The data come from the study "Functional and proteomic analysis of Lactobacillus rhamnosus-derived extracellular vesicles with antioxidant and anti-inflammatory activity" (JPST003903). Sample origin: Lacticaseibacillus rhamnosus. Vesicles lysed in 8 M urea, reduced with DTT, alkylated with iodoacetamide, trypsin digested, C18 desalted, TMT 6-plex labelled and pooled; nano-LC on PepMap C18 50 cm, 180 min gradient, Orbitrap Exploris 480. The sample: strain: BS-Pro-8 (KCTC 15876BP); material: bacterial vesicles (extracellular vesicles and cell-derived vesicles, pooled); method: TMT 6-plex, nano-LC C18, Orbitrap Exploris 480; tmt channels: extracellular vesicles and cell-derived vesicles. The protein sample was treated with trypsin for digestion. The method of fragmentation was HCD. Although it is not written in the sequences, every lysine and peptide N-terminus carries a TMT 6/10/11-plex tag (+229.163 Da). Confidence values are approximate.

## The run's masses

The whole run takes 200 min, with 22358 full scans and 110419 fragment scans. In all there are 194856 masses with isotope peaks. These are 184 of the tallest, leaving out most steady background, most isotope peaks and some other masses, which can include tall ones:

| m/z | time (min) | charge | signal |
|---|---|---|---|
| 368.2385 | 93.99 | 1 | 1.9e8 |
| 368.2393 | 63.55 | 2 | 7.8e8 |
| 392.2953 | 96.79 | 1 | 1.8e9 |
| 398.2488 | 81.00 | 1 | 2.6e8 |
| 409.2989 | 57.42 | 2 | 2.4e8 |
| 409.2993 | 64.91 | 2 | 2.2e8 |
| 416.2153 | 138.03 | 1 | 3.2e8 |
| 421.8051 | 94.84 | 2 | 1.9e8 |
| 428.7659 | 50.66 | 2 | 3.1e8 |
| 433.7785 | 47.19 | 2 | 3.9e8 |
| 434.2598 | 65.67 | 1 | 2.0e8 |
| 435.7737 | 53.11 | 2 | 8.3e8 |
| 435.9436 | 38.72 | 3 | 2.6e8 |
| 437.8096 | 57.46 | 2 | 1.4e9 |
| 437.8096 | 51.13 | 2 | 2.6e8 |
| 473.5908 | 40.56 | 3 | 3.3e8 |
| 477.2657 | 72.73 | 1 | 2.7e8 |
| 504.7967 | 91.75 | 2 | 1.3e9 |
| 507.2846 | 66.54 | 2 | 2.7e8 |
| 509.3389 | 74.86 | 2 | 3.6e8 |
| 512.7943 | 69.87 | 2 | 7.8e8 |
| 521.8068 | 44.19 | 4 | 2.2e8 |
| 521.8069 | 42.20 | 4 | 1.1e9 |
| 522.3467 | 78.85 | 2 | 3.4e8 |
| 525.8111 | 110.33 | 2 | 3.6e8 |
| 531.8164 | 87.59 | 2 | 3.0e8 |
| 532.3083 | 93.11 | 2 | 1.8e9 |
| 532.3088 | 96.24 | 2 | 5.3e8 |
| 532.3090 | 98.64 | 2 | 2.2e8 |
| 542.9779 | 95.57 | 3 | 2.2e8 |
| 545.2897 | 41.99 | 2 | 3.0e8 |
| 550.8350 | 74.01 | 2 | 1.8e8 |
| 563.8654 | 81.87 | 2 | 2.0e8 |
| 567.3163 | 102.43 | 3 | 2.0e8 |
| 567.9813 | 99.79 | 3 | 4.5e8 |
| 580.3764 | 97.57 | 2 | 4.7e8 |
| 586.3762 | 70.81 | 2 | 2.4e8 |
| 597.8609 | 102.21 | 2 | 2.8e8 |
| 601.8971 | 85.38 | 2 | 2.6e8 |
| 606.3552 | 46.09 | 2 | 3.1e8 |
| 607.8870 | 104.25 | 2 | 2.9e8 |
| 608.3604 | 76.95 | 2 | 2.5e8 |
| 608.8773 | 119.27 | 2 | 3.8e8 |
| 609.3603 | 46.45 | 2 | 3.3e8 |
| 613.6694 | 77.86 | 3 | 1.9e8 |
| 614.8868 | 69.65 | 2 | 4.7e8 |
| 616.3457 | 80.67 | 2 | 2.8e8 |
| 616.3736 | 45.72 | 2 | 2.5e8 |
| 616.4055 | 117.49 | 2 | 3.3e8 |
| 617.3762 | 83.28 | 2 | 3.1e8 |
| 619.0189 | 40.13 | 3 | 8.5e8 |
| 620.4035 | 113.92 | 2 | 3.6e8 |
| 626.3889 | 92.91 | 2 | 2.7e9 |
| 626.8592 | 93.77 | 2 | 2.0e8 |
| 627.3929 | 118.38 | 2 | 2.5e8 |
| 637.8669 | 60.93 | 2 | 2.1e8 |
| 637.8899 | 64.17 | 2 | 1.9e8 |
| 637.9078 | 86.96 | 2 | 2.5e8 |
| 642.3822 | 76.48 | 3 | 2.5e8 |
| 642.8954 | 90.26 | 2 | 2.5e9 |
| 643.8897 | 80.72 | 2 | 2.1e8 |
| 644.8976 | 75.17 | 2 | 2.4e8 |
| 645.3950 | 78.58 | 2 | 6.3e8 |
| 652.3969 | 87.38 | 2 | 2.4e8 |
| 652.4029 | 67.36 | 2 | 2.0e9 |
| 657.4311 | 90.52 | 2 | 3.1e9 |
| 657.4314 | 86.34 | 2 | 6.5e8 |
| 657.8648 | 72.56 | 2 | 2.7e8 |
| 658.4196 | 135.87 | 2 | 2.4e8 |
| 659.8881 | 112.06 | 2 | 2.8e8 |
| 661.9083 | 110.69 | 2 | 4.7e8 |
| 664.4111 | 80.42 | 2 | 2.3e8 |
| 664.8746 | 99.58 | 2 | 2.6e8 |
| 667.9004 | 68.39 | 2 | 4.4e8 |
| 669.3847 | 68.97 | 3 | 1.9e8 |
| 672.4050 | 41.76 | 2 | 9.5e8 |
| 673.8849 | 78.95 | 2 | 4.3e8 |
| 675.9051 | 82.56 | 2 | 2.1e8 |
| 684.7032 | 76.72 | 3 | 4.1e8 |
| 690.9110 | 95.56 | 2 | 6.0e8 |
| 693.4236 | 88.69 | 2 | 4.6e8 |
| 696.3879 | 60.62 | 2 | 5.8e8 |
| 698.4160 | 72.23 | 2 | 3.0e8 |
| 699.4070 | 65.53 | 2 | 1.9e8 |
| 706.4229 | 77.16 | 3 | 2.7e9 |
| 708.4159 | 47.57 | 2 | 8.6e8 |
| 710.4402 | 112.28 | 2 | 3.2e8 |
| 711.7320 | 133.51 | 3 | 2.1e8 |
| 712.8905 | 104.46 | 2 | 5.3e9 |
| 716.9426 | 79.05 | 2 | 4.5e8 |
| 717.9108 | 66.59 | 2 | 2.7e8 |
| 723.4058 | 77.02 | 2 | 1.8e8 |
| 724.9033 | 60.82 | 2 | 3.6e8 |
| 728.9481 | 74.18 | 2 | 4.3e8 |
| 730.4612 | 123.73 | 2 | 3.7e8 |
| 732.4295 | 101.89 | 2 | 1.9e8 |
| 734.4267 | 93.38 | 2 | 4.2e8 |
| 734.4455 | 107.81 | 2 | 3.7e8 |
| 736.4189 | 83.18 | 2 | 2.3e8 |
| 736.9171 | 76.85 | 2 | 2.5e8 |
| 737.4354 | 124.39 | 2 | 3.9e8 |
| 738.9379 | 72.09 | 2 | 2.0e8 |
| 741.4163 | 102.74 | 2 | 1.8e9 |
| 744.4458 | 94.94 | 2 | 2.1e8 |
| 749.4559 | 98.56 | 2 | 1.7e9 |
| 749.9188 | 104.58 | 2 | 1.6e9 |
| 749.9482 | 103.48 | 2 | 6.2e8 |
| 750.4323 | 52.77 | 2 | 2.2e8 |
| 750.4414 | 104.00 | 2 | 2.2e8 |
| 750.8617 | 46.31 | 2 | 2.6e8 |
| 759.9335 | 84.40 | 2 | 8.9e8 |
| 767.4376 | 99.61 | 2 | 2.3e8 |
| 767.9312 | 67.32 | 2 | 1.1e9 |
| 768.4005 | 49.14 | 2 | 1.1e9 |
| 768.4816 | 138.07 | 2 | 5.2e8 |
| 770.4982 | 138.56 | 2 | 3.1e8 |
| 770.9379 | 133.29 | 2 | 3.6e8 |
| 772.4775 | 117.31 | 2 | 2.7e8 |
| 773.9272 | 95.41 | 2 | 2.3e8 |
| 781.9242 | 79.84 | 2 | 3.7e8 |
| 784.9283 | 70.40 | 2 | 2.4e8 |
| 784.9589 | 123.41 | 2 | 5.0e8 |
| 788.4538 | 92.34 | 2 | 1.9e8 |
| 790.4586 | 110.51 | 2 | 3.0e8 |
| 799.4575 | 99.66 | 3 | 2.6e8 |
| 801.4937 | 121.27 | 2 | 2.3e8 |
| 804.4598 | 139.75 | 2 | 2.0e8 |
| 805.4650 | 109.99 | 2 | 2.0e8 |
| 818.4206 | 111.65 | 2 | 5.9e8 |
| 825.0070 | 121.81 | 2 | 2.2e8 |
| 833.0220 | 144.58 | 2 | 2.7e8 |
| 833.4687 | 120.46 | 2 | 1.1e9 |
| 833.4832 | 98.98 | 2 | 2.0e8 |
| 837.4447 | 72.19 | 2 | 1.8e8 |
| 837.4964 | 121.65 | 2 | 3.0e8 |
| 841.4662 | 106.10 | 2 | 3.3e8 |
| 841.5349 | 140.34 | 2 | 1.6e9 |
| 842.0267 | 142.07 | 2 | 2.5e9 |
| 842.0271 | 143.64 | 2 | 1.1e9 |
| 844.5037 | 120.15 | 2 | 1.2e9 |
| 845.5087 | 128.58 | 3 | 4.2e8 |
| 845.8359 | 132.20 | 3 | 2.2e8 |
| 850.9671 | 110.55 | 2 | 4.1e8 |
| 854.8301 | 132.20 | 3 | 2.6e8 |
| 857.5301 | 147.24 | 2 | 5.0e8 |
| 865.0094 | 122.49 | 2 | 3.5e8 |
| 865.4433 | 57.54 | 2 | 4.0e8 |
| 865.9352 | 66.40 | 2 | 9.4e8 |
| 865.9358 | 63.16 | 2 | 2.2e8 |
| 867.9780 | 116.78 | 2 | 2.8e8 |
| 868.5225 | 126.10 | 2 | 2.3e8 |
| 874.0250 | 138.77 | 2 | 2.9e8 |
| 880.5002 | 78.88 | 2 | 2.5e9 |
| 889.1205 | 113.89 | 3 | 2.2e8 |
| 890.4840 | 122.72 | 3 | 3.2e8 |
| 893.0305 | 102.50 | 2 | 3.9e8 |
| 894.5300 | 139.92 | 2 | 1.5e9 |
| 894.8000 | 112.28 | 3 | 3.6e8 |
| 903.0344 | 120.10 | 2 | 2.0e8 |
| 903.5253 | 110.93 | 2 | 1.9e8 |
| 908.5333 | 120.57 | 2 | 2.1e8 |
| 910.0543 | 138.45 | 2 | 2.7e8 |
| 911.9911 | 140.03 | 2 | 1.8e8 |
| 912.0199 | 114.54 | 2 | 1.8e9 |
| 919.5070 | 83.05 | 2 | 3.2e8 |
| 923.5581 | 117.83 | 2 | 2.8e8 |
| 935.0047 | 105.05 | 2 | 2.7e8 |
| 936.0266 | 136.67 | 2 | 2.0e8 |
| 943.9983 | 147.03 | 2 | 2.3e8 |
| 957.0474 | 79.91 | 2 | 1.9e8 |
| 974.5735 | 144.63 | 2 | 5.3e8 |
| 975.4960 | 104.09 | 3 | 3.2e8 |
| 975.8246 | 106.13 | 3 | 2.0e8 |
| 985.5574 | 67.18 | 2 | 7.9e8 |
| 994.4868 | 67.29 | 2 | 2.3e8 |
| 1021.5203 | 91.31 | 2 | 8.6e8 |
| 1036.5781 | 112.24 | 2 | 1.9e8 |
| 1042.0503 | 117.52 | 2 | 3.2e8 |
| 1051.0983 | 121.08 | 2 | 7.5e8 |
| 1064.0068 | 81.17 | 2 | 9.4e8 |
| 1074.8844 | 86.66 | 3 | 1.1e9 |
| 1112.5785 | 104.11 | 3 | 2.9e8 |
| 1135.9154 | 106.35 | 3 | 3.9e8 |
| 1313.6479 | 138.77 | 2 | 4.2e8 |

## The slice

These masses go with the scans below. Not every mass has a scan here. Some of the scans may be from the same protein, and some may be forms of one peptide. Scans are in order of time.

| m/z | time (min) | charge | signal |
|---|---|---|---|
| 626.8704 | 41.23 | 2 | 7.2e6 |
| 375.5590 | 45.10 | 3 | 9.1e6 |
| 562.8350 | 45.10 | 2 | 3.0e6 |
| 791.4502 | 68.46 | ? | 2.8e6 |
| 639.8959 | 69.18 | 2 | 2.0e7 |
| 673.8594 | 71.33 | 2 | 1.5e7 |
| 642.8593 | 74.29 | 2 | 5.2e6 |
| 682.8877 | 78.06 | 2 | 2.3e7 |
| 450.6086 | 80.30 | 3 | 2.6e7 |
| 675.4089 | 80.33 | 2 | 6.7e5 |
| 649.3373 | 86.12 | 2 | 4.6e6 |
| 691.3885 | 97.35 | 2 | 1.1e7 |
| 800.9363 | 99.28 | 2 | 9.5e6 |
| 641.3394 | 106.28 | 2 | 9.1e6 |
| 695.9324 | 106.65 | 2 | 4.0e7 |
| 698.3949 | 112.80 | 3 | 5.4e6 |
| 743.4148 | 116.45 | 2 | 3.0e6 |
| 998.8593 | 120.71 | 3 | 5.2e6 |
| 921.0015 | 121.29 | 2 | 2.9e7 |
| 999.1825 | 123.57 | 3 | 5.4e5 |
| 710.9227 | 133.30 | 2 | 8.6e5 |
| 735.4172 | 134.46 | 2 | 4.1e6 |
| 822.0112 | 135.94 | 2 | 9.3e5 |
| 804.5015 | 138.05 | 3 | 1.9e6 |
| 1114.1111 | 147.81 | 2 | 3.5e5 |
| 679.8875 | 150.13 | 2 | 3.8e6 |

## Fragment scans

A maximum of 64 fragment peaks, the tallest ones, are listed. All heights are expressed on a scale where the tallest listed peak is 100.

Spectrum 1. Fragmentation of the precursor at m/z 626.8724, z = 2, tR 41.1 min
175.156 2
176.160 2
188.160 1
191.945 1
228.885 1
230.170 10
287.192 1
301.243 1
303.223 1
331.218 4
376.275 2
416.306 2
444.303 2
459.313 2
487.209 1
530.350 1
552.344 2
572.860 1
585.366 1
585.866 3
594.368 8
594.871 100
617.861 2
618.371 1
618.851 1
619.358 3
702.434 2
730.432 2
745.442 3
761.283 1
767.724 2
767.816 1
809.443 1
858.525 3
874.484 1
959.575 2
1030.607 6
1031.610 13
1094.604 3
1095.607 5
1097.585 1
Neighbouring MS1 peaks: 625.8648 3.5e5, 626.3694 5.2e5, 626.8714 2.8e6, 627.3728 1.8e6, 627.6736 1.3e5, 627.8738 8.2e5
Annotated peaks: 376.28 -> y_1 +K, 809.44 -> y_5, 331.22 -> b_1 +T, 444.30 -> b_2 +L, 730.43 -> b_5 +GTQ, 459.31 -> y_2-CH4SO, 745.44 -> y_5-CH4SO, 858.53 -> y_6-CH4SO, 303.22 -> a_1, 416.31 -> a_2, 702.43 -> a_5, 594.87 -> precursor-CH4SO²⁺, 617.86 -> precursor-H2O²⁺, 230.17 -> intact tag
Top hit: TLGTQM(ox)K, probability 90%

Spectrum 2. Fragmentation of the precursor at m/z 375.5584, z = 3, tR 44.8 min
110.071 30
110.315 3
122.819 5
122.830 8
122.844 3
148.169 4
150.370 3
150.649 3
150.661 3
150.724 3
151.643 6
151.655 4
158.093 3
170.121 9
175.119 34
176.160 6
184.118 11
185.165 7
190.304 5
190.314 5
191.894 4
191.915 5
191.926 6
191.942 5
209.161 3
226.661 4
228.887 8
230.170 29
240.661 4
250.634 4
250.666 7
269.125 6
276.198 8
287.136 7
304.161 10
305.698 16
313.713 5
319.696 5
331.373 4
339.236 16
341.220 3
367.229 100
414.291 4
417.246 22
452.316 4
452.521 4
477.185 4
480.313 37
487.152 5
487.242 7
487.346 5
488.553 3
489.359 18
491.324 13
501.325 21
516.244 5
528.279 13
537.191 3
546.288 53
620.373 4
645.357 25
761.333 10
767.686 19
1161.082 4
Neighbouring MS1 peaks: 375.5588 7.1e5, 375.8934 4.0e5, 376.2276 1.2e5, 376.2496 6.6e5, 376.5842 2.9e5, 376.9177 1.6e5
Annotated peaks: 175.12 -> y_1 +R, 304.16 -> y_2 +E, 417.25 -> y_3 +L, 546.29 -> y_4 +E, 645.36 -> y_5 +V, 367.23 -> b_1 +H, 184.12 -> b_1²⁺, 480.31 -> b_2 +I, 240.66 -> b_2²⁺, 158.09 -> y_1-NH3, 287.14 -> y_2-NH3, 528.28 -> y_4-H2O, 339.24 -> a_1, 452.32 -> a_2, 110.07 -> Imm-H, 230.17 -> intact tag
Top hit: HIVELER, probability 90%

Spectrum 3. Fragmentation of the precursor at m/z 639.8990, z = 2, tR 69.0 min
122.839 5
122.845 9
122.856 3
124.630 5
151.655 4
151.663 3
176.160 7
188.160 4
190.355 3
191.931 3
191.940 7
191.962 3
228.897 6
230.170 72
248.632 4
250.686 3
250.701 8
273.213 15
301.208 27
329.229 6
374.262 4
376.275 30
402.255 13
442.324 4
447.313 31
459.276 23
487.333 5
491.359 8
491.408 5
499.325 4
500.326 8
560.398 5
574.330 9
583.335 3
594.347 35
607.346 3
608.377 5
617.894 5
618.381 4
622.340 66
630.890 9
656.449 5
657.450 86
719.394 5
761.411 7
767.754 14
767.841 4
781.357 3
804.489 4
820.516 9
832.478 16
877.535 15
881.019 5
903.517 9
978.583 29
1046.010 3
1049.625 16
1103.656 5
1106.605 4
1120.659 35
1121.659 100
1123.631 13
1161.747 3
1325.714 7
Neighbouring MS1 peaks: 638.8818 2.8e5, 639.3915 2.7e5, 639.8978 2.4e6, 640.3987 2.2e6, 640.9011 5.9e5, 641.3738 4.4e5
Annotated peaks: 376.28 -> y_1 +K, 447.31 -> y_2 +A, 560.40 -> y_3 +I, 657.45 -> y_4 +P, 329.23 -> y_4²⁺, 820.52 -> y_5 +Y, 877.54 -> y_6 +G, 978.58 -> y_7 +T, 301.21 -> b_1 +A, 402.26 -> b_2 +T, 459.28 -> b_3 +G, 622.34 -> b_4 +Y, 719.39 -> b_5 +P, 832.48 -> b_6 +I, 903.52 -> b_7 +A, 273.21 -> a_1, 374.26 -> a_2, 594.35 -> a_4, 630.89 -> precursor-H2O²⁺, 230.17 -> intact tag
Top hit: ATGYPIAK, probability 99%

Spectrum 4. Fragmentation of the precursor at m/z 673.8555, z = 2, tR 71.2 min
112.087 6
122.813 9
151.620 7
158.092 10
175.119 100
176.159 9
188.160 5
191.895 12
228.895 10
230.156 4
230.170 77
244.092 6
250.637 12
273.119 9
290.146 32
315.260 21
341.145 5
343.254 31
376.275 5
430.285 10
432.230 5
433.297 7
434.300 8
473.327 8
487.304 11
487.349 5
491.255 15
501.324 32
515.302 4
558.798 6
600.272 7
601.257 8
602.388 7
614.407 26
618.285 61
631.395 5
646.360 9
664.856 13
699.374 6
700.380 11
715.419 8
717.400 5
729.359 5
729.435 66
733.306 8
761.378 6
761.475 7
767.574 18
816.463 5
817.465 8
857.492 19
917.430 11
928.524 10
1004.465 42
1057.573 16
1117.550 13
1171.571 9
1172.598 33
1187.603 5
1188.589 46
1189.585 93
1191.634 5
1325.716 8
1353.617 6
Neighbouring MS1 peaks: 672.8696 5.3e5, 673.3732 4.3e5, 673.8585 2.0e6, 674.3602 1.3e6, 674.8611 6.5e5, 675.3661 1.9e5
Annotated peaks: 175.12 -> y_1 +R, 290.15 -> y_2 +D, 618.29 -> y_5 +QAE, 733.31 -> y_6 +D, 917.43 -> y_8 +AI, 1004.47 -> y_9 +S, 343.25 -> b_1 +L, 430.29 -> b_2 +S, 501.32 -> b_3 +A, 614.41 -> b_4 +I, 729.44 -> b_5 +D, 857.49 -> b_6 +Q, 928.52 -> b_7 +A, 1057.57 -> b_8 +E, 1172.60 -> b_9 +D, 158.09 -> y_1-NH3, 273.12 -> y_2-NH3, 600.27 -> y_5-H2O, 601.26 -> y_5-NH3, 315.26 -> a_1, 473.33 -> a_3, 664.86 -> precursor-H2O²⁺, 244.09 -> internal DQ, 112.09 -> Imm-R-NH3, 230.17 -> intact tag
Top hit: LSAIDQAEDR, probability 90%
Probably co-isolated: SLTDAVPAADR (2+, m/z 672.87): 646.36 -> b_4, 699.37 -> y_7, 717.40 -> b_5, 816.46 -> b_6

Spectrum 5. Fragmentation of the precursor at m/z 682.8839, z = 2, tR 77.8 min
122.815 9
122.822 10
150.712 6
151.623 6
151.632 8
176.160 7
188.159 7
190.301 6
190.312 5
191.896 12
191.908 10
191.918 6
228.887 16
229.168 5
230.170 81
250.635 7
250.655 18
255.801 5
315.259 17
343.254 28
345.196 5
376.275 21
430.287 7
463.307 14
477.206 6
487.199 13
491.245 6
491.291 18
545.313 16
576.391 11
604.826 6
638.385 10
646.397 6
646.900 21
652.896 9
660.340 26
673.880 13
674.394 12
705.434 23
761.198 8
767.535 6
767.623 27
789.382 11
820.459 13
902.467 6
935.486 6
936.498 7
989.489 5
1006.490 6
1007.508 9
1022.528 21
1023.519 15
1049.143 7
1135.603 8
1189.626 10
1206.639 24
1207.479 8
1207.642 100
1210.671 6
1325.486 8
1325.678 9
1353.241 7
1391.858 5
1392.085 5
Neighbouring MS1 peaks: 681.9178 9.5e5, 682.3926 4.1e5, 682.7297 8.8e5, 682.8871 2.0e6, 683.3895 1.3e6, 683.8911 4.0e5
Annotated peaks: 376.28 -> y_1 +K, 463.31 -> y_2 +S, 576.39 -> y_3 +L, 705.43 -> y_4 +E, 820.46 -> y_5 +D, 935.49 -> y_6 +D, 1022.53 -> y_7 +S, 343.25 -> b_1 +L, 430.29 -> b_2 +S, 545.31 -> b_3 +D, 660.34 -> b_4 +D, 789.38 -> b_5 +E, 902.47 -> b_6 +L, 989.49 -> b_7 +S, 315.26 -> a_1, 673.88 -> precursor-H2O²⁺, 230.17 -> intact tag
Top hit: LSDDELSK, probability 90%

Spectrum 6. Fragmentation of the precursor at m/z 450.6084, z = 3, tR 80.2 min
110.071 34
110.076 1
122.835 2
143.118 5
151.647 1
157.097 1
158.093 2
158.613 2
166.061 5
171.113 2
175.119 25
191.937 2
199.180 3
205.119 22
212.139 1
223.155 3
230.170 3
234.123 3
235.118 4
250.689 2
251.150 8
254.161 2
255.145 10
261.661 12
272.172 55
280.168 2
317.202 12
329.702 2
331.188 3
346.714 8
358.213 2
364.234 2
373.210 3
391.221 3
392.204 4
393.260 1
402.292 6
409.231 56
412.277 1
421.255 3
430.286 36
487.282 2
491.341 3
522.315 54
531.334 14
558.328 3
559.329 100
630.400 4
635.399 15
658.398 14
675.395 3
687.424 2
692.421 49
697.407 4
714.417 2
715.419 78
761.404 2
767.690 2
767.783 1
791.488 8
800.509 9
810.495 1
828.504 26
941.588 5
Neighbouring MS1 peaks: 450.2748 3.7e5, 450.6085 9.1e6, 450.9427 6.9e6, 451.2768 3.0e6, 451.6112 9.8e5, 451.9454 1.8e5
Annotated peaks: 175.12 -> y_1 +R, 272.17 -> y_2 +P, 409.23 -> y_3 +H, 205.12 -> y_3²⁺, 522.32 -> y_4 +I, 261.66 -> y_4²⁺, 635.40 -> y_5 +L, 692.42 -> y_6 +G, 346.71 -> y_6²⁺, 791.49 -> y_7 +V, 317.20 -> b_1 +S, 430.29 -> b_2 +L, 559.33 -> b_3 +E, 658.40 -> b_4 +V, 715.42 -> b_5 +G, 828.50 -> b_6 +L, 941.59 -> b_7 +I, 158.09 -> y_1-NH3, 254.16 -> y_2-H2O, 255.15 -> y_2-NH3, 391.22 -> y_3-H2O, 392.20 -> y_3-NH3, 675.40 -> y_6-NH3, 412.28 -> b_2-H2O, 697.41 -> b_5-H2O, 810.50 -> b_6-H2O, 402.29 -> a_2, 531.33 -> a_3, 630.40 -> a_4, 687.42 -> a_5, 800.51 -> a_6, 143.12 -> internal GL-CO, 157.10 -> internal VG, 171.11 -> internal GL, 223.16 -> internal IH-CO, 235.12 -> internal HP, 251.15 -> internal IH, 364.23 -> internal LIH, 421.26 -> internal GLIH, 110.07 -> Imm-H, 230.17 -> intact tag
Top hit: SLEVGLIHPR, probability 99%

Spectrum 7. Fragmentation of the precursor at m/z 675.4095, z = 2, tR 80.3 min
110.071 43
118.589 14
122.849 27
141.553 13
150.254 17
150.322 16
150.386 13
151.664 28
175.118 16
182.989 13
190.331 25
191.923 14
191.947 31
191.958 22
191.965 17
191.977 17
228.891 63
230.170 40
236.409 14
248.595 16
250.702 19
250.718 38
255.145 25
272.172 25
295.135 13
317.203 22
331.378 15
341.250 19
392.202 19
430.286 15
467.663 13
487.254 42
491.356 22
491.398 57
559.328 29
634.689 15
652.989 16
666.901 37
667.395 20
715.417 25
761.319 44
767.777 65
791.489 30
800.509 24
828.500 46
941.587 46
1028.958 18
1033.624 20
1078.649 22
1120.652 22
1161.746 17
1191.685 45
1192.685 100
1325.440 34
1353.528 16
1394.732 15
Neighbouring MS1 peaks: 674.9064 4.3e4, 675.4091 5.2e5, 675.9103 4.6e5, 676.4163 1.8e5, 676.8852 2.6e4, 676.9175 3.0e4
Same neutral mass as scan 6, at another charge and at about the same time. Shared peaks include that scan's b_2, b_3, b_5, b_6, b_7, y_1, y_2 and y_7.
Annotated peaks: 175.12 -> y_1 +R, 272.17 -> y_2 +P, 791.49 -> y_7, 1033.62 -> y_9 +LE, 317.20 -> b_1 +S, 430.29 -> b_2 +L, 559.33 -> b_3 +E, 715.42 -> b_5 +VG, 828.50 -> b_6 +L, 941.59 -> b_7 +I, 1078.65 -> b_8 +H, 255.15 -> y_2-NH3, 392.20 -> y_3-NH3, 800.51 -> a_6, 666.90 -> precursor-NH3²⁺, 110.07 -> Imm-H, 230.17 -> intact tag
Top hit: SLEVGLIHPR, probability 99%

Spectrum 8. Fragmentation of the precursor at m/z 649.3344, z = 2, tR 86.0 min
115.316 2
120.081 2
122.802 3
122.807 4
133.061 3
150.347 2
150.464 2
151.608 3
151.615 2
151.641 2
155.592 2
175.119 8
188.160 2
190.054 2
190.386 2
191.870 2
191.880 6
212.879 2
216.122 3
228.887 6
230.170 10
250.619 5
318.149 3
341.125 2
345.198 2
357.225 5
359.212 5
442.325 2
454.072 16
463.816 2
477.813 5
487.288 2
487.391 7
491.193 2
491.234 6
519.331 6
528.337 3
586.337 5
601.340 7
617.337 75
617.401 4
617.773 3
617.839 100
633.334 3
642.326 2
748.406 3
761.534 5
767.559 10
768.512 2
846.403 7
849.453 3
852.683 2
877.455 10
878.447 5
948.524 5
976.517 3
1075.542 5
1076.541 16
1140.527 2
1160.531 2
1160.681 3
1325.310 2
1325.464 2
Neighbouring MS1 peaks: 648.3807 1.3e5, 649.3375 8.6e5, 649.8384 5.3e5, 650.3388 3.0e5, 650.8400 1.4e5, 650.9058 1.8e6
Annotated peaks: 175.12 -> y_1 +R, 359.21 -> b_1 +E, 601.34 -> b_3 +IE, 748.41 -> b_4 +F, 877.46 -> b_5 +E, 976.52 -> b_6 +V, 357.23 -> y_3-CH4SO, 633.33 -> y_5-CH4SO, 849.45 -> a_5, 948.52 -> a_6, 617.34 -> precursor-CH4SO²⁺, 120.08 -> Imm-F, 230.17 -> intact tag, 617.84 -> precursor-CH4SO²⁺ M+1
Top hit: EIEFEVM(ox)R, probability 90%

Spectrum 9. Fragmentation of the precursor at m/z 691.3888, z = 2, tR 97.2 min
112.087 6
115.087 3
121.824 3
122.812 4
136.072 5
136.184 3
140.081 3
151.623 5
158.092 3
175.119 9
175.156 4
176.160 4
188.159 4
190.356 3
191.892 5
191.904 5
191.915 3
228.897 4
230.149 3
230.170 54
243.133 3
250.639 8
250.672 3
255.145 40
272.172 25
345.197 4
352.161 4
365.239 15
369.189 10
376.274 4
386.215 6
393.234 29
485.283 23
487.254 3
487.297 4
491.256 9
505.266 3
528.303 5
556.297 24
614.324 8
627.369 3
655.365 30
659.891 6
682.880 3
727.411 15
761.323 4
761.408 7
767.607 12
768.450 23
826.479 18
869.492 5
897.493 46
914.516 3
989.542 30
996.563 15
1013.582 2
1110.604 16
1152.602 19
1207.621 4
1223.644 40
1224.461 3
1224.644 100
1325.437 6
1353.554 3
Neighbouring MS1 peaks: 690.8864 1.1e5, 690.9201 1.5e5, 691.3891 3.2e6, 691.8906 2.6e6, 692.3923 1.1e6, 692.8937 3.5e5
Annotated peaks: 175.12 -> y_1 +R, 272.17 -> y_2 +P, 386.22 -> y_3 +N, 485.28 -> y_4 +V, 614.32 -> y_5 +E, 727.41 -> y_6 +I, 826.48 -> y_7 +V, 989.54 -> y_8 +Y, 393.23 -> b_1 +Y, 556.30 -> b_2 +Y, 655.37 -> b_3 +V, 768.45 -> b_4 +I, 897.49 -> b_5 +E, 996.56 -> b_6 +V, 1110.60 -> b_7 +N, 158.09 -> y_1-NH3, 255.15 -> y_2-NH3, 369.19 -> y_3-NH3, 365.24 -> a_1, 528.30 -> a_2, 627.37 -> a_3, 869.49 -> a_5, 682.88 -> precursor-NH3²⁺, 243.13 -> internal IE, 505.27 -> internal YVIE, 112.09 -> Imm-R-NH3, 230.17 -> intact tag
Top hit: YYVIEVNPR, probability 99%

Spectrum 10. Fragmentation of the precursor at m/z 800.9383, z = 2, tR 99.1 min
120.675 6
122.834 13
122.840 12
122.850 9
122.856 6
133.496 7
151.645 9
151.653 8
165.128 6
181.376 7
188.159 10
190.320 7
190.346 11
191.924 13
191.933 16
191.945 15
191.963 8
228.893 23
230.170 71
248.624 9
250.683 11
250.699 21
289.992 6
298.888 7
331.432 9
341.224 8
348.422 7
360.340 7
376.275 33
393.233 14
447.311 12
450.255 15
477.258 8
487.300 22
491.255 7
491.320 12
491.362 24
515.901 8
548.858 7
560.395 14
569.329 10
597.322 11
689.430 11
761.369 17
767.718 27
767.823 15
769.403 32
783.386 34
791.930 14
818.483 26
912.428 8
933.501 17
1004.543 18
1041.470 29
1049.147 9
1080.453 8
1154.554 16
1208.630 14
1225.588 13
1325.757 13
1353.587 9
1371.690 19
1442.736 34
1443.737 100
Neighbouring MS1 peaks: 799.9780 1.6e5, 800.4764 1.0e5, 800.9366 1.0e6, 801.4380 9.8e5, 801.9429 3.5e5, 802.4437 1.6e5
Annotated peaks: 376.28 -> y_1 +K, 447.31 -> y_2 +A, 560.40 -> y_3 +I, 818.48 -> y_5 +EE, 933.50 -> y_6 +D, 1004.54 -> y_7 +A, 1208.63 -> y_9 +GF, 393.23 -> b_1 +Y, 450.26 -> b_2 +G, 597.32 -> b_3 +F, 783.39 -> b_5 +AD, 912.43 -> b_6 +E, 1041.47 -> b_7 +E, 1154.55 -> b_8 +I, 1225.59 -> b_9 +A, 569.33 -> a_3, 791.93 -> precursor-H2O²⁺, 230.17 -> intact tag
Top hit: YGFADEEIAK, probability 99%

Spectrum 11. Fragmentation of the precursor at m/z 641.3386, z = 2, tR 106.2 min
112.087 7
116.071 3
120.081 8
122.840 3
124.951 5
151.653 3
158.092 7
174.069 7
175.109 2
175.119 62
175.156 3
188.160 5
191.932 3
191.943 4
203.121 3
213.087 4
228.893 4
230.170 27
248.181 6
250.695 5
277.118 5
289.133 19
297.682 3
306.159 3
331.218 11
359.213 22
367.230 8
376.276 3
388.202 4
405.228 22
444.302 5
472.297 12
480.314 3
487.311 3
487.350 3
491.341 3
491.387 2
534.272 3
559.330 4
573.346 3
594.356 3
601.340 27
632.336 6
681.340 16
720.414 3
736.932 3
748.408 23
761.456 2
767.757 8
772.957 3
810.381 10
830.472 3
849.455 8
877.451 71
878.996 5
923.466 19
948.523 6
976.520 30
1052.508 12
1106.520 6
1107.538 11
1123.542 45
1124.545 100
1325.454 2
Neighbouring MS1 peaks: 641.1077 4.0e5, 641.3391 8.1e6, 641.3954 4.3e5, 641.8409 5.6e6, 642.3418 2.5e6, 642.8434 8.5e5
Compared with scan 8, this peptide measures about 15.99 Da lighter. The peaks in common include scan 8's b_1, b_3, b_4, b_5, b_6 and y_1.
Annotated peaks: 175.12 -> y_1 +R, 306.16 -> y_2 +M, 405.23 -> y_3 +V, 534.27 -> y_4 +E, 681.34 -> y_5 +F, 810.38 -> y_6 +E, 923.47 -> y_7 +I, 359.21 -> b_1 +E, 472.30 -> b_2 +I, 601.34 -> b_3 +E, 748.41 -> b_4 +F, 877.45 -> b_5 +E, 976.52 -> b_6 +V, 158.09 -> y_1-NH3, 289.13 -> y_2-NH3, 388.20 -> y_3-NH3, 331.22 -> a_1, 444.30 -> a_2, 573.35 -> a_3, 720.41 -> a_4, 849.46 -> a_5, 948.52 -> a_6, 632.34 -> precursor-H2O²⁺, 277.12 -> internal EF, 112.09 -> Imm-R-NH3, 120.08 -> Imm-F, 230.17 -> intact tag
Top hit: EIEFEVMR, probability 99%

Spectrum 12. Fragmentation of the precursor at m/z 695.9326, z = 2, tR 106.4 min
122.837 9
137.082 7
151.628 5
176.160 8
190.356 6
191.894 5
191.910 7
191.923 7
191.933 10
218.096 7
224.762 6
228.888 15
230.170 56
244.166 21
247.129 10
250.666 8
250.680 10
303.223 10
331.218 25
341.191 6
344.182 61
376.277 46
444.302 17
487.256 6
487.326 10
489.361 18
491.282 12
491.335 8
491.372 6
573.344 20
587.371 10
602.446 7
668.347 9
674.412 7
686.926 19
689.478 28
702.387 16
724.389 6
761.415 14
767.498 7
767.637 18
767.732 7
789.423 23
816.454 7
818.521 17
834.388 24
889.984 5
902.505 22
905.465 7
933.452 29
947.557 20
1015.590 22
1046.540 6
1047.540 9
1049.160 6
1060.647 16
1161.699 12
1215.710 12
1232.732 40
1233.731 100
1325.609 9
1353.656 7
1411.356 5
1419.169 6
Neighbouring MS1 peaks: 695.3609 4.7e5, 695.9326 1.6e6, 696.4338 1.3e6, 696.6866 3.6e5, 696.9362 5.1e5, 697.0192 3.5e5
Annotated peaks: 376.28 -> y_1 +K, 489.36 -> y_2 +L, 602.45 -> y_3 +L, 689.48 -> y_4 +S, 818.52 -> y_5 +E, 947.56 -> y_6 +E, 1060.65 -> y_7 +L, 331.22 -> b_1 +T, 444.30 -> b_2 +L, 573.34 -> b_3 +E, 702.39 -> b_4 +E, 789.42 -> b_5 +S, 902.51 -> b_6 +L, 1015.59 -> b_7 +L, 303.22 -> a_1, 686.93 -> precursor-H2O²⁺, 230.17 -> intact tag
Top hit: TLEESLLK, probability 99%

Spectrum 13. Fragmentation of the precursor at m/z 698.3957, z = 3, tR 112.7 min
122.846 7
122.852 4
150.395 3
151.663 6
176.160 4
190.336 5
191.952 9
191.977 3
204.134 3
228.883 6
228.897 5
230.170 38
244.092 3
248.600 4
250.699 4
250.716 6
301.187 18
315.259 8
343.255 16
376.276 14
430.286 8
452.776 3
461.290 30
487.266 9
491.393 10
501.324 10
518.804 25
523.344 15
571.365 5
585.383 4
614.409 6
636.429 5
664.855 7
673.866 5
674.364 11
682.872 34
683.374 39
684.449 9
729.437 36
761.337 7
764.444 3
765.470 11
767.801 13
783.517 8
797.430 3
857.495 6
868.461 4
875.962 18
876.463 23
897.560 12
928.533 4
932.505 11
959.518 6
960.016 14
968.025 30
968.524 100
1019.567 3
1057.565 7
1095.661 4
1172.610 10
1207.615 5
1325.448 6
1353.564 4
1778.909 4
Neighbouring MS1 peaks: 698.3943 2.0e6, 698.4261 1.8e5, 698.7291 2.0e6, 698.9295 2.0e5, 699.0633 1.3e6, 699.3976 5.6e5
Against scan 4, this peptide measures about 746.47 Da heavier. Shared peaks include that scan's b_2, b_3, b_4, b_5, b_6, b_7, b_8 and b_9.
Annotated peaks: 376.28 -> y_1 +K, 523.34 -> y_2 +F, 636.43 -> y_3 +L, 765.47 -> y_4 +E, 461.29 -> y_5²⁺ +R, 518.80 -> y_6²⁺ +D, 682.87 -> y_9²⁺ +QAE, 875.96 -> y_13²⁺, 343.26 -> b_1 +L, 430.29 -> b_2 +S, 501.32 -> b_3 +A, 614.41 -> b_4 +I, 729.44 -> b_5 +D, 857.50 -> b_6 +Q, 928.53 -> b_7 +A, 1057.57 -> b_8 +E, 1172.61 -> b_9 +D, 664.86 -> b_10²⁺ +R, 452.78 -> y_5-NH3²⁺, 1019.57 -> y_6-NH3, 673.87 -> y_9-H2O²⁺, 674.36 -> y_9-NH3²⁺, 315.26 -> a_1, 230.17 -> intact tag, 683.37 -> y_9²⁺ M+1, 876.46 -> y_13²⁺ M+1
Top hit: LSAIDQAEDRELFK, probability 99%

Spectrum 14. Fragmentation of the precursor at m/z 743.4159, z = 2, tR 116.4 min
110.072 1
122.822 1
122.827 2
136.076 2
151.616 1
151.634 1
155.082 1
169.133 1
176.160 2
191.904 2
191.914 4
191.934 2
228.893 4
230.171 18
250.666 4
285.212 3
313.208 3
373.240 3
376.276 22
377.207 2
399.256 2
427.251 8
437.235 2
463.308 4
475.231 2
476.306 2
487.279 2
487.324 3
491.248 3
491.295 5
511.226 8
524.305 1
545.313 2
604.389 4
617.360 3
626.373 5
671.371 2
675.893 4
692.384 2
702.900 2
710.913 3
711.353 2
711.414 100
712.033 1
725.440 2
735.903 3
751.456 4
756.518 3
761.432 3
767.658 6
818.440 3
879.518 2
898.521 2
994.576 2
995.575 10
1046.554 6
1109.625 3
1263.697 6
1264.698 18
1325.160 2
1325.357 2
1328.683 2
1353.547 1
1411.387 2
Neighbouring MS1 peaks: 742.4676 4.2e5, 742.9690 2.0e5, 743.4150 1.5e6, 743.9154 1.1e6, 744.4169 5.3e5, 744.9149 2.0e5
Annotated peaks: 376.28 -> y_1 +K, 491.30 -> y_2 +D, 604.39 -> y_3 +L, 751.46 -> y_4 +F, 898.52 -> y_5 +F, 995.58 -> y_6 +P, 1109.63 -> y_7 +N, 377.21 -> b_1 +M(ox), 491.25 -> b_2 +N, 427.25 -> b_2-CH4SO, 524.31 -> b_3-CH4SO, 671.37 -> b_4-CH4SO, 818.44 -> b_5-CH4SO, 1046.55 -> b_7-CH4SO, 711.41 -> precursor-CH4SO²⁺, 230.17 -> intact tag
Top hit: M(ox)NPFFLDK, probability 99%

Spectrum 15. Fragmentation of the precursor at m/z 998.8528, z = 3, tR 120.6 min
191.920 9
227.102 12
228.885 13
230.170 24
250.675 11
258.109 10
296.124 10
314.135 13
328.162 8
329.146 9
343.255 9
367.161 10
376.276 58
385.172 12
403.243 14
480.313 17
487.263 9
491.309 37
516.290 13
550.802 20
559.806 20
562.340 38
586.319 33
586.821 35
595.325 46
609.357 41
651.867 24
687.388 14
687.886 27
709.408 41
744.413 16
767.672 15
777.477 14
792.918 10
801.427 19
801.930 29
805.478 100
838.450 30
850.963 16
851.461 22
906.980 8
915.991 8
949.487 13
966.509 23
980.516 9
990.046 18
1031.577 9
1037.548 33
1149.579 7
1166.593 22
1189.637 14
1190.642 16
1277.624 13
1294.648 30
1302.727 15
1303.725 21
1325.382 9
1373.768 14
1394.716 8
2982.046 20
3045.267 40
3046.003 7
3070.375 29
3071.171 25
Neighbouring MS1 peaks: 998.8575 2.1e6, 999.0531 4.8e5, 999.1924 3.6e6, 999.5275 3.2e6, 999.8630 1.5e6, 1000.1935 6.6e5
Annotated peaks: 376.28 -> y_1 +K, 562.34 -> y_3 +AD, 709.41 -> y_4 +F, 838.45 -> y_5 +E, 966.51 -> y_6 +Q, 1037.55 -> y_7 +A, 1166.59 -> y_8 +E, 1294.65 -> y_9 +Q, 343.26 -> b_1 +L, 480.31 -> b_2 +H, 609.36 -> b_3 +E, 805.48 -> b_5 +PV, 403.24 -> b_5²⁺, 1031.58 -> b_7 +PE, 516.29 -> b_7²⁺, 559.81 -> b_8²⁺ +S, 1189.64 -> b_9 +A, 595.33 -> b_9²⁺, 1302.73 -> b_10 +I, 651.87 -> b_10²⁺, 1373.77 -> b_11 +A, 687.39 -> b_11²⁺, 744.41 -> b_12²⁺ +N, 801.43 -> b_13²⁺ +N, 850.96 -> b_14²⁺ +V, 949.49 -> y_6-NH3, 1277.62 -> y_9-NH3, 550.80 -> b_8-H2O²⁺, 586.32 -> b_9-H2O²⁺, 792.92 -> b_13-NH3²⁺, 227.10 -> internal EP, 258.11 -> internal QE, 296.12 -> internal PES-H2O, 314.14 -> internal PES, 328.16 -> internal NNV, 329.15 -> internal QEA, 385.17 -> internal PESA, 230.17 -> intact tag, 586.82 -> b_9-H2O²⁺ M+1, 801.93 -> b_13²⁺ M+1, 851.46 -> b_14²⁺ M+1, 1190.64 -> b_9 M+1, 1303.73 -> b_10 M+1
Top hit: LHEPVPESAIANNVQEAQEFADK, probability 90%

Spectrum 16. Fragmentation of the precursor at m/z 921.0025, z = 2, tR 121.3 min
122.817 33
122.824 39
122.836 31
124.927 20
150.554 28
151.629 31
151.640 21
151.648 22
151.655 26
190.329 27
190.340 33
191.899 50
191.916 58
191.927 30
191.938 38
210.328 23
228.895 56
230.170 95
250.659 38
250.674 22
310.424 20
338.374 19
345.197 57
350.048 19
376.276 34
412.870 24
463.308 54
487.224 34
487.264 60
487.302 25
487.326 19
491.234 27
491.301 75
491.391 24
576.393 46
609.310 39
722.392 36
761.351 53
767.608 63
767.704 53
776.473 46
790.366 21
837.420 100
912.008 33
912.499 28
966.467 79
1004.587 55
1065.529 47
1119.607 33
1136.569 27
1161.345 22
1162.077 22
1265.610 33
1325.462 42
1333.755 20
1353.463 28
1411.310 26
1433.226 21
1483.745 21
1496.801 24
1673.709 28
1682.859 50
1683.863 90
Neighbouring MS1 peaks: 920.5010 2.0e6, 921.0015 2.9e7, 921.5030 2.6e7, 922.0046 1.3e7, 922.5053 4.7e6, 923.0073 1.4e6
Annotated peaks: 376.28 -> y_1 +K, 463.31 -> y_2 +S, 576.39 -> y_3 +L, 776.47 -> y_5 +AE, 1004.59 -> y_7 +EV, 1119.61 -> y_8 +D, 1496.80 -> y_11 +YTI, 345.20 -> b_1 +D, 609.31 -> b_3 +YT, 722.39 -> b_4 +I, 837.42 -> b_5 +D, 966.47 -> b_6 +E, 1065.53 -> b_7 +V, 1136.57 -> b_8 +A, 1265.61 -> b_9 +E, 230.17 -> intact tag
Top hit: DYTIDEVAELSK, probability 99%

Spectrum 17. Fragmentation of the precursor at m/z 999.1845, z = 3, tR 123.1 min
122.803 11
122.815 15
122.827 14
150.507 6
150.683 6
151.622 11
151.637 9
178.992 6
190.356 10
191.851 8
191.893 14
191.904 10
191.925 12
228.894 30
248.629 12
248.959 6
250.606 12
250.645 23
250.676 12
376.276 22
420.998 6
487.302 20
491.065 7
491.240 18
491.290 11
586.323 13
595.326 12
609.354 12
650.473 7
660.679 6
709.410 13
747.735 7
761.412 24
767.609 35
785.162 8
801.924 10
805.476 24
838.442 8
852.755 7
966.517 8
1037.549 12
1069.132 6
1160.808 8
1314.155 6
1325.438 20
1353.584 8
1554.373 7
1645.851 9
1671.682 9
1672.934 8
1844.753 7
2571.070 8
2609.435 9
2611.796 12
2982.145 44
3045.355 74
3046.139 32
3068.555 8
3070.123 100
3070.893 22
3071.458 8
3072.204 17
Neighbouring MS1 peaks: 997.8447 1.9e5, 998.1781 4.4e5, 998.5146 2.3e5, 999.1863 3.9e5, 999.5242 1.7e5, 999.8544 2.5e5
Annotated peaks: 376.28 -> y_1 +K, 709.41 -> y_4 +FAD, 838.44 -> y_5 +E, 966.52 -> y_6 +Q, 1037.55 -> y_7 +A, 609.35 -> b_3 +LHE, 805.48 -> b_5 +PV, 595.33 -> b_9²⁺, 801.92 -> b_13²⁺, 586.32 -> b_9-H2O²⁺
Top hit: LHEPVPESAIANN(deam)VQEAQEFADK, probability 45%; alternatively LHEPVPESAIAN(deam)NVQEAQEFADK, probability 40%

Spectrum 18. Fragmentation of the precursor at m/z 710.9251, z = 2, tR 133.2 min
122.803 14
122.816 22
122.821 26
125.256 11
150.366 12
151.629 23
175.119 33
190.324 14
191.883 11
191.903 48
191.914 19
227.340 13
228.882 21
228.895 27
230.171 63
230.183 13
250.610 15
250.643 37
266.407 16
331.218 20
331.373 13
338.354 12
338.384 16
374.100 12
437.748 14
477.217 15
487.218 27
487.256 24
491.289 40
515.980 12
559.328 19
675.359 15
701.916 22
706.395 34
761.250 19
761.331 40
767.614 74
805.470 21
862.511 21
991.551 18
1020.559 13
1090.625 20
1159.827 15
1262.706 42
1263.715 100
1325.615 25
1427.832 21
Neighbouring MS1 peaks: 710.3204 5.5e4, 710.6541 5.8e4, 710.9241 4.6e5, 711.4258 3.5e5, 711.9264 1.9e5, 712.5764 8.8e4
Annotated peaks: 175.12 -> y_1 +R, 862.51 -> y_7, 991.55 -> y_8 +E, 1090.63 -> y_9 +V, 331.22 -> b_1 +T, 559.33 -> b_3 +VE, 706.40 -> b_4 +F, 805.47 -> b_5 +V, 1020.56 -> b_7 +SQ, 701.92 -> precursor-H2O²⁺, 230.17 -> intact tag
Top hit: TVEFVSQILR, probability 99%

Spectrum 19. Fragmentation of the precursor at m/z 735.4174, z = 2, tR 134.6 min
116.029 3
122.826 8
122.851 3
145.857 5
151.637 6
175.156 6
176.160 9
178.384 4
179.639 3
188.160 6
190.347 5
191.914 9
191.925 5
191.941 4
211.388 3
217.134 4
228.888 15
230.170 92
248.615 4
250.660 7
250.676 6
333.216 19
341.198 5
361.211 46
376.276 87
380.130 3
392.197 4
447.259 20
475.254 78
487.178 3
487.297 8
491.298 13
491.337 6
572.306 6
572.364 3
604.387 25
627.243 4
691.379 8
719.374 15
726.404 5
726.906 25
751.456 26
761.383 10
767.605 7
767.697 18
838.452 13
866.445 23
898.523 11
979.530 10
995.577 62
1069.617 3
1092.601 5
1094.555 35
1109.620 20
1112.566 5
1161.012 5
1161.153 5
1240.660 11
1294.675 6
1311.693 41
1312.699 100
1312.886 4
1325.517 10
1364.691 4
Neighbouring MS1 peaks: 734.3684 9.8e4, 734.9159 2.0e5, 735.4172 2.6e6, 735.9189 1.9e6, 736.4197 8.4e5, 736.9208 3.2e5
Relative to scan 14, the neutral mass is about 16.00 Da lighter. The peaks in common include that scan's y_1, y_2, y_3, y_4, y_5, y_6 and y_7. Shifted by that mass: that scan's b_1 to 361.21, b_2 to 475.25.
Annotated peaks: 376.28 -> y_1 +K, 491.30 -> y_2 +D, 604.39 -> y_3 +L, 751.46 -> y_4 +F, 898.52 -> y_5 +F, 995.58 -> y_6 +P, 1109.62 -> y_7 +N, 361.21 -> b_1 +M, 475.25 -> b_2 +N, 572.31 -> b_3 +P, 719.37 -> b_4 +F, 866.45 -> b_5 +F, 979.53 -> b_6 +L, 1094.56 -> b_7 +D, 1092.60 -> y_7-NH3, 333.22 -> a_1, 447.26 -> a_2, 691.38 -> a_4, 838.45 -> a_5, 726.40 -> precursor-H2O²⁺, 726.91 -> precursor-NH3²⁺, 392.20 -> internal PFF, 230.17 -> intact tag
Top hit: MNPFFLDK, probability 99%

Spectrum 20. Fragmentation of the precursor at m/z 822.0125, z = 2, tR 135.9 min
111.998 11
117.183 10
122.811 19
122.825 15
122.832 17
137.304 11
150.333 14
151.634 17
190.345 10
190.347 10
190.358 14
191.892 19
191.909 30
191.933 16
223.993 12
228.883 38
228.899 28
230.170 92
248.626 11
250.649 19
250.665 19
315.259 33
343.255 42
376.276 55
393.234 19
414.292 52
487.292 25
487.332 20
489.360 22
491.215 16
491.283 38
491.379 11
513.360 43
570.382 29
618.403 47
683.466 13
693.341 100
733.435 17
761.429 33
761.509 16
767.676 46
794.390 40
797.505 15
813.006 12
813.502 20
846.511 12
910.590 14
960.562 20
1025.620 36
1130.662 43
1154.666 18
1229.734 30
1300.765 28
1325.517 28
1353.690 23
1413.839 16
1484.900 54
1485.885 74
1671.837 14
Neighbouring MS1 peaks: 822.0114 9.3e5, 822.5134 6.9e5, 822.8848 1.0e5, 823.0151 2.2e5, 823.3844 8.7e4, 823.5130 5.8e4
Annotated peaks: 376.28 -> y_1 +K, 489.36 -> y_2 +I, 618.40 -> y_3 +E, 733.44 -> y_4 +D, 846.51 -> y_5 +L, 960.56 -> y_6 +N, 1130.66 -> y_8 +GL, 1229.73 -> y_9 +V, 1300.77 -> y_10 +A, 343.26 -> b_1 +I, 414.29 -> b_2 +A, 513.36 -> b_3 +V, 570.38 -> b_4 +G, 683.47 -> b_5 +L, 797.51 -> b_6 +N, 910.59 -> b_7 +L, 1025.62 -> b_8 +D, 1154.67 -> b_9 +E, 315.26 -> a_1, 813.01 -> precursor-H2O²⁺, 813.50 -> precursor-NH3²⁺, 230.17 -> intact tag
Top hit: IAVGLNLDEIK, probability 99%

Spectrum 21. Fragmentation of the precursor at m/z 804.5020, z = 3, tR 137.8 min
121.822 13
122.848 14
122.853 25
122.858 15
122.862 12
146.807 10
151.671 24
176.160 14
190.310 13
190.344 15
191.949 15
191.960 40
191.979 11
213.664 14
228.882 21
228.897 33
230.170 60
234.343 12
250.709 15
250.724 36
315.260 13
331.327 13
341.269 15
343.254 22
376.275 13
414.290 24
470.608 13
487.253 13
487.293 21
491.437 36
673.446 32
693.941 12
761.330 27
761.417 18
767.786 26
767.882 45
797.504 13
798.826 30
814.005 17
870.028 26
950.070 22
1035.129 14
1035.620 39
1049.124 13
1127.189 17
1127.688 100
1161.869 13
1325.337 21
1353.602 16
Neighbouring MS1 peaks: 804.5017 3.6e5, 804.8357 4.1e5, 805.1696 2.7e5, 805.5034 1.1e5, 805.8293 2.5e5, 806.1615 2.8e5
Against scan 20, the neutral mass is about 768.47 Da heavier. Shared peaks include that scan's b_1, b_2, b_6 and y_1.
Annotated peaks: 376.28 -> y_1 +K, 673.45 -> y_4 +PVT, 693.94 -> y_8²⁺, 950.07 -> y_13²⁺, 1035.13 -> y_15²⁺ +AV, 343.25 -> b_1 +I, 414.29 -> b_2 +A, 797.50 -> b_6, 870.03 -> b_12²⁺, 315.26 -> a_1, 798.83 -> precursor-NH3³⁺, 230.17 -> intact tag
Top hit: IAVGLNLDEIKNPVTK, probability 90%

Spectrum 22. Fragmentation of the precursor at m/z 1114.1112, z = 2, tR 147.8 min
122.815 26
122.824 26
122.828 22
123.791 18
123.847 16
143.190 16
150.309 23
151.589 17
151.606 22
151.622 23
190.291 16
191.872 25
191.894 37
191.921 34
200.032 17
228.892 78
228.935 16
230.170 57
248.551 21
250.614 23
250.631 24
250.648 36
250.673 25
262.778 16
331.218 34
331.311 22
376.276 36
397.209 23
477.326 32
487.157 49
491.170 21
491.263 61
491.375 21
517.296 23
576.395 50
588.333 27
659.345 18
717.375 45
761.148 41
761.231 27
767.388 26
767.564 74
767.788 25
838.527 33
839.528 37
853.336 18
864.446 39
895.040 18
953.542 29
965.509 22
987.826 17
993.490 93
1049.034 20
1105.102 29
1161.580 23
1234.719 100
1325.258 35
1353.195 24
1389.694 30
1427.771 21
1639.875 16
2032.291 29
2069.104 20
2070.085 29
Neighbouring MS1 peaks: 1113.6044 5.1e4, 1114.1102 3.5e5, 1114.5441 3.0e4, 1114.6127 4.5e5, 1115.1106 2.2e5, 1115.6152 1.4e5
Annotated peaks: 376.28 -> y_1 +K, 477.33 -> y_2 +T, 576.40 -> y_3 +V, 838.53 -> y_5 +YV, 953.54 -> y_6 +D, 1234.72 -> y_9 +PAL, 1639.88 -> y_12 +EFE, 331.22 -> b_1 +T, 517.30 -> b_2 +W, 588.33 -> b_3 +A, 717.38 -> b_4 +E, 864.45 -> b_5 +F, 993.49 -> b_6 +E, 1161.58 -> b_8 +PA, 1389.69 -> b_10 +LD, 1105.10 -> precursor-H2O²⁺, 397.21 -> internal PALD, 659.35 -> internal PALDYV, 230.17 -> intact tag
Top hit: TWAEFEPALDYVVTK, probability 99%

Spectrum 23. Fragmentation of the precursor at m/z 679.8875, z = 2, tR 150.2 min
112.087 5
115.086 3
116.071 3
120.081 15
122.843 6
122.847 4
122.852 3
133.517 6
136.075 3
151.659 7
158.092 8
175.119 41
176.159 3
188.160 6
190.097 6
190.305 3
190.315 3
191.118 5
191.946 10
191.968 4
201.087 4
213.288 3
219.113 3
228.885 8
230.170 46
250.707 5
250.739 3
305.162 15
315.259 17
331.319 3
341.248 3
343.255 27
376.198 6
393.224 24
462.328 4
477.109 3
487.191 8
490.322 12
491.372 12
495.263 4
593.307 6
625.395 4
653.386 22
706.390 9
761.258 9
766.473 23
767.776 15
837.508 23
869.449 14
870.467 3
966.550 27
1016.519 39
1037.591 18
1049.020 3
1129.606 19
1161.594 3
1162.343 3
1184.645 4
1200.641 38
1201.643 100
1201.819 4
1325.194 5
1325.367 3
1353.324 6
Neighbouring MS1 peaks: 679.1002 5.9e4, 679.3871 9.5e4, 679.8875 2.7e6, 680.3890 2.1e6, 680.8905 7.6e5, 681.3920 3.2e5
Annotated peaks: 175.12 -> y_1 +R, 393.22 -> y_3 +AF, 593.31 -> y_5 +AE, 706.39 -> y_6 +L, 869.45 -> y_7 +Y, 1016.52 -> y_8 +F, 343.26 -> b_1 +L, 490.32 -> b_2 +F, 653.39 -> b_3 +Y, 766.47 -> b_4 +L, 837.51 -> b_5 +A, 966.55 -> b_6 +E, 1037.59 -> b_7 +A, 1184.65 -> b_8 +F, 158.09 -> y_1-NH3, 305.16 -> y_2-NH3, 376.20 -> y_3-NH3, 315.26 -> a_1, 462.33 -> a_2, 625.40 -> a_3, 191.12 -> internal AF-CO, 201.09 -> internal AE, 219.11 -> internal AF, 495.26 -> internal FYLA, 112.09 -> Imm-R-NH3, 120.08 -> Imm-F, 136.08 -> Imm-Y, 230.17 -> intact tag
Top hit: LFYLAEAFR, probability 99%

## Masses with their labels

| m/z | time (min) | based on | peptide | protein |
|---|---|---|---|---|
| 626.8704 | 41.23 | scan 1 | TLGTQM(ox)K | carB |
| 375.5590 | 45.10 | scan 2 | HIVELER | carB |
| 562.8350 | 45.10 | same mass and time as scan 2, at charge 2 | HIVELER | carB |
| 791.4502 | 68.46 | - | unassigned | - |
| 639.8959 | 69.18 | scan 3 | ATGYPIAK | carB |
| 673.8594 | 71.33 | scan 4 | LSAIDQAEDR | carB |
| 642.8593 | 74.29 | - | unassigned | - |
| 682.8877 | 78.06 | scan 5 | LSDDELSK | carB |
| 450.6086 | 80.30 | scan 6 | SLEVGLIHPR | carB |
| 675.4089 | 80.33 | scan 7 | SLEVGLIHPR | carB |
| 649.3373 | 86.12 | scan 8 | EIEFEVM(ox)R | carB |
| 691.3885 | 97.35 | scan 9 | YYVIEVNPR | carB |
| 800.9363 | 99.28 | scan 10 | YGFADEEIAK | carB |
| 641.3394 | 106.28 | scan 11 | EIEFEVMR | carB |
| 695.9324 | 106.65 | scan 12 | TLEESLLK | carB |
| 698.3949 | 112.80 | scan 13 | LSAIDQAEDRELFK | carB |
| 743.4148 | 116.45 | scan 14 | M(ox)NPFFLDK | carB |
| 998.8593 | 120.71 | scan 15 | LHEPVPESAIANNVQEAQEFADK | carB |
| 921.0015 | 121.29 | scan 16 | DYTIDEVAELSK | carB |
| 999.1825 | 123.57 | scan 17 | LHEPVPESAIANN(deam)VQEAQEFADK (uncertain) | carB |
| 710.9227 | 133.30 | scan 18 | TVEFVSQILR | carB |
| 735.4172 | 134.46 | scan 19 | MNPFFLDK | carB |
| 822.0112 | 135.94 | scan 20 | IAVGLNLDEIK | carB |
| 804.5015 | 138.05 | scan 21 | IAVGLNLDEIKNPVTK | carB |
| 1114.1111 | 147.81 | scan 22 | TWAEFEPALDYVVTK | carB |
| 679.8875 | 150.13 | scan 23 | LFYLAEAFR | carB |

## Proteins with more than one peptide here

- Scans 1, 2, 3, 4, 5, 6, 7, 8, 9, 10, 11, 12, 13, 14, 15, 16, 17, 18, 19, 20, 21, 22 and 23: 19 peptides of Carbamoyl phosphate synthase large chain (carB, A0AAP8J183). These scans cover residues 70-79, 120-133, 139-161, 215-222, 294-302, 313-320, 325-340, 342-356, 371-377, 388-395, 399-408, 415-422, 432-440, 442-461, 464-470 and 488-497 of its 1060 residues.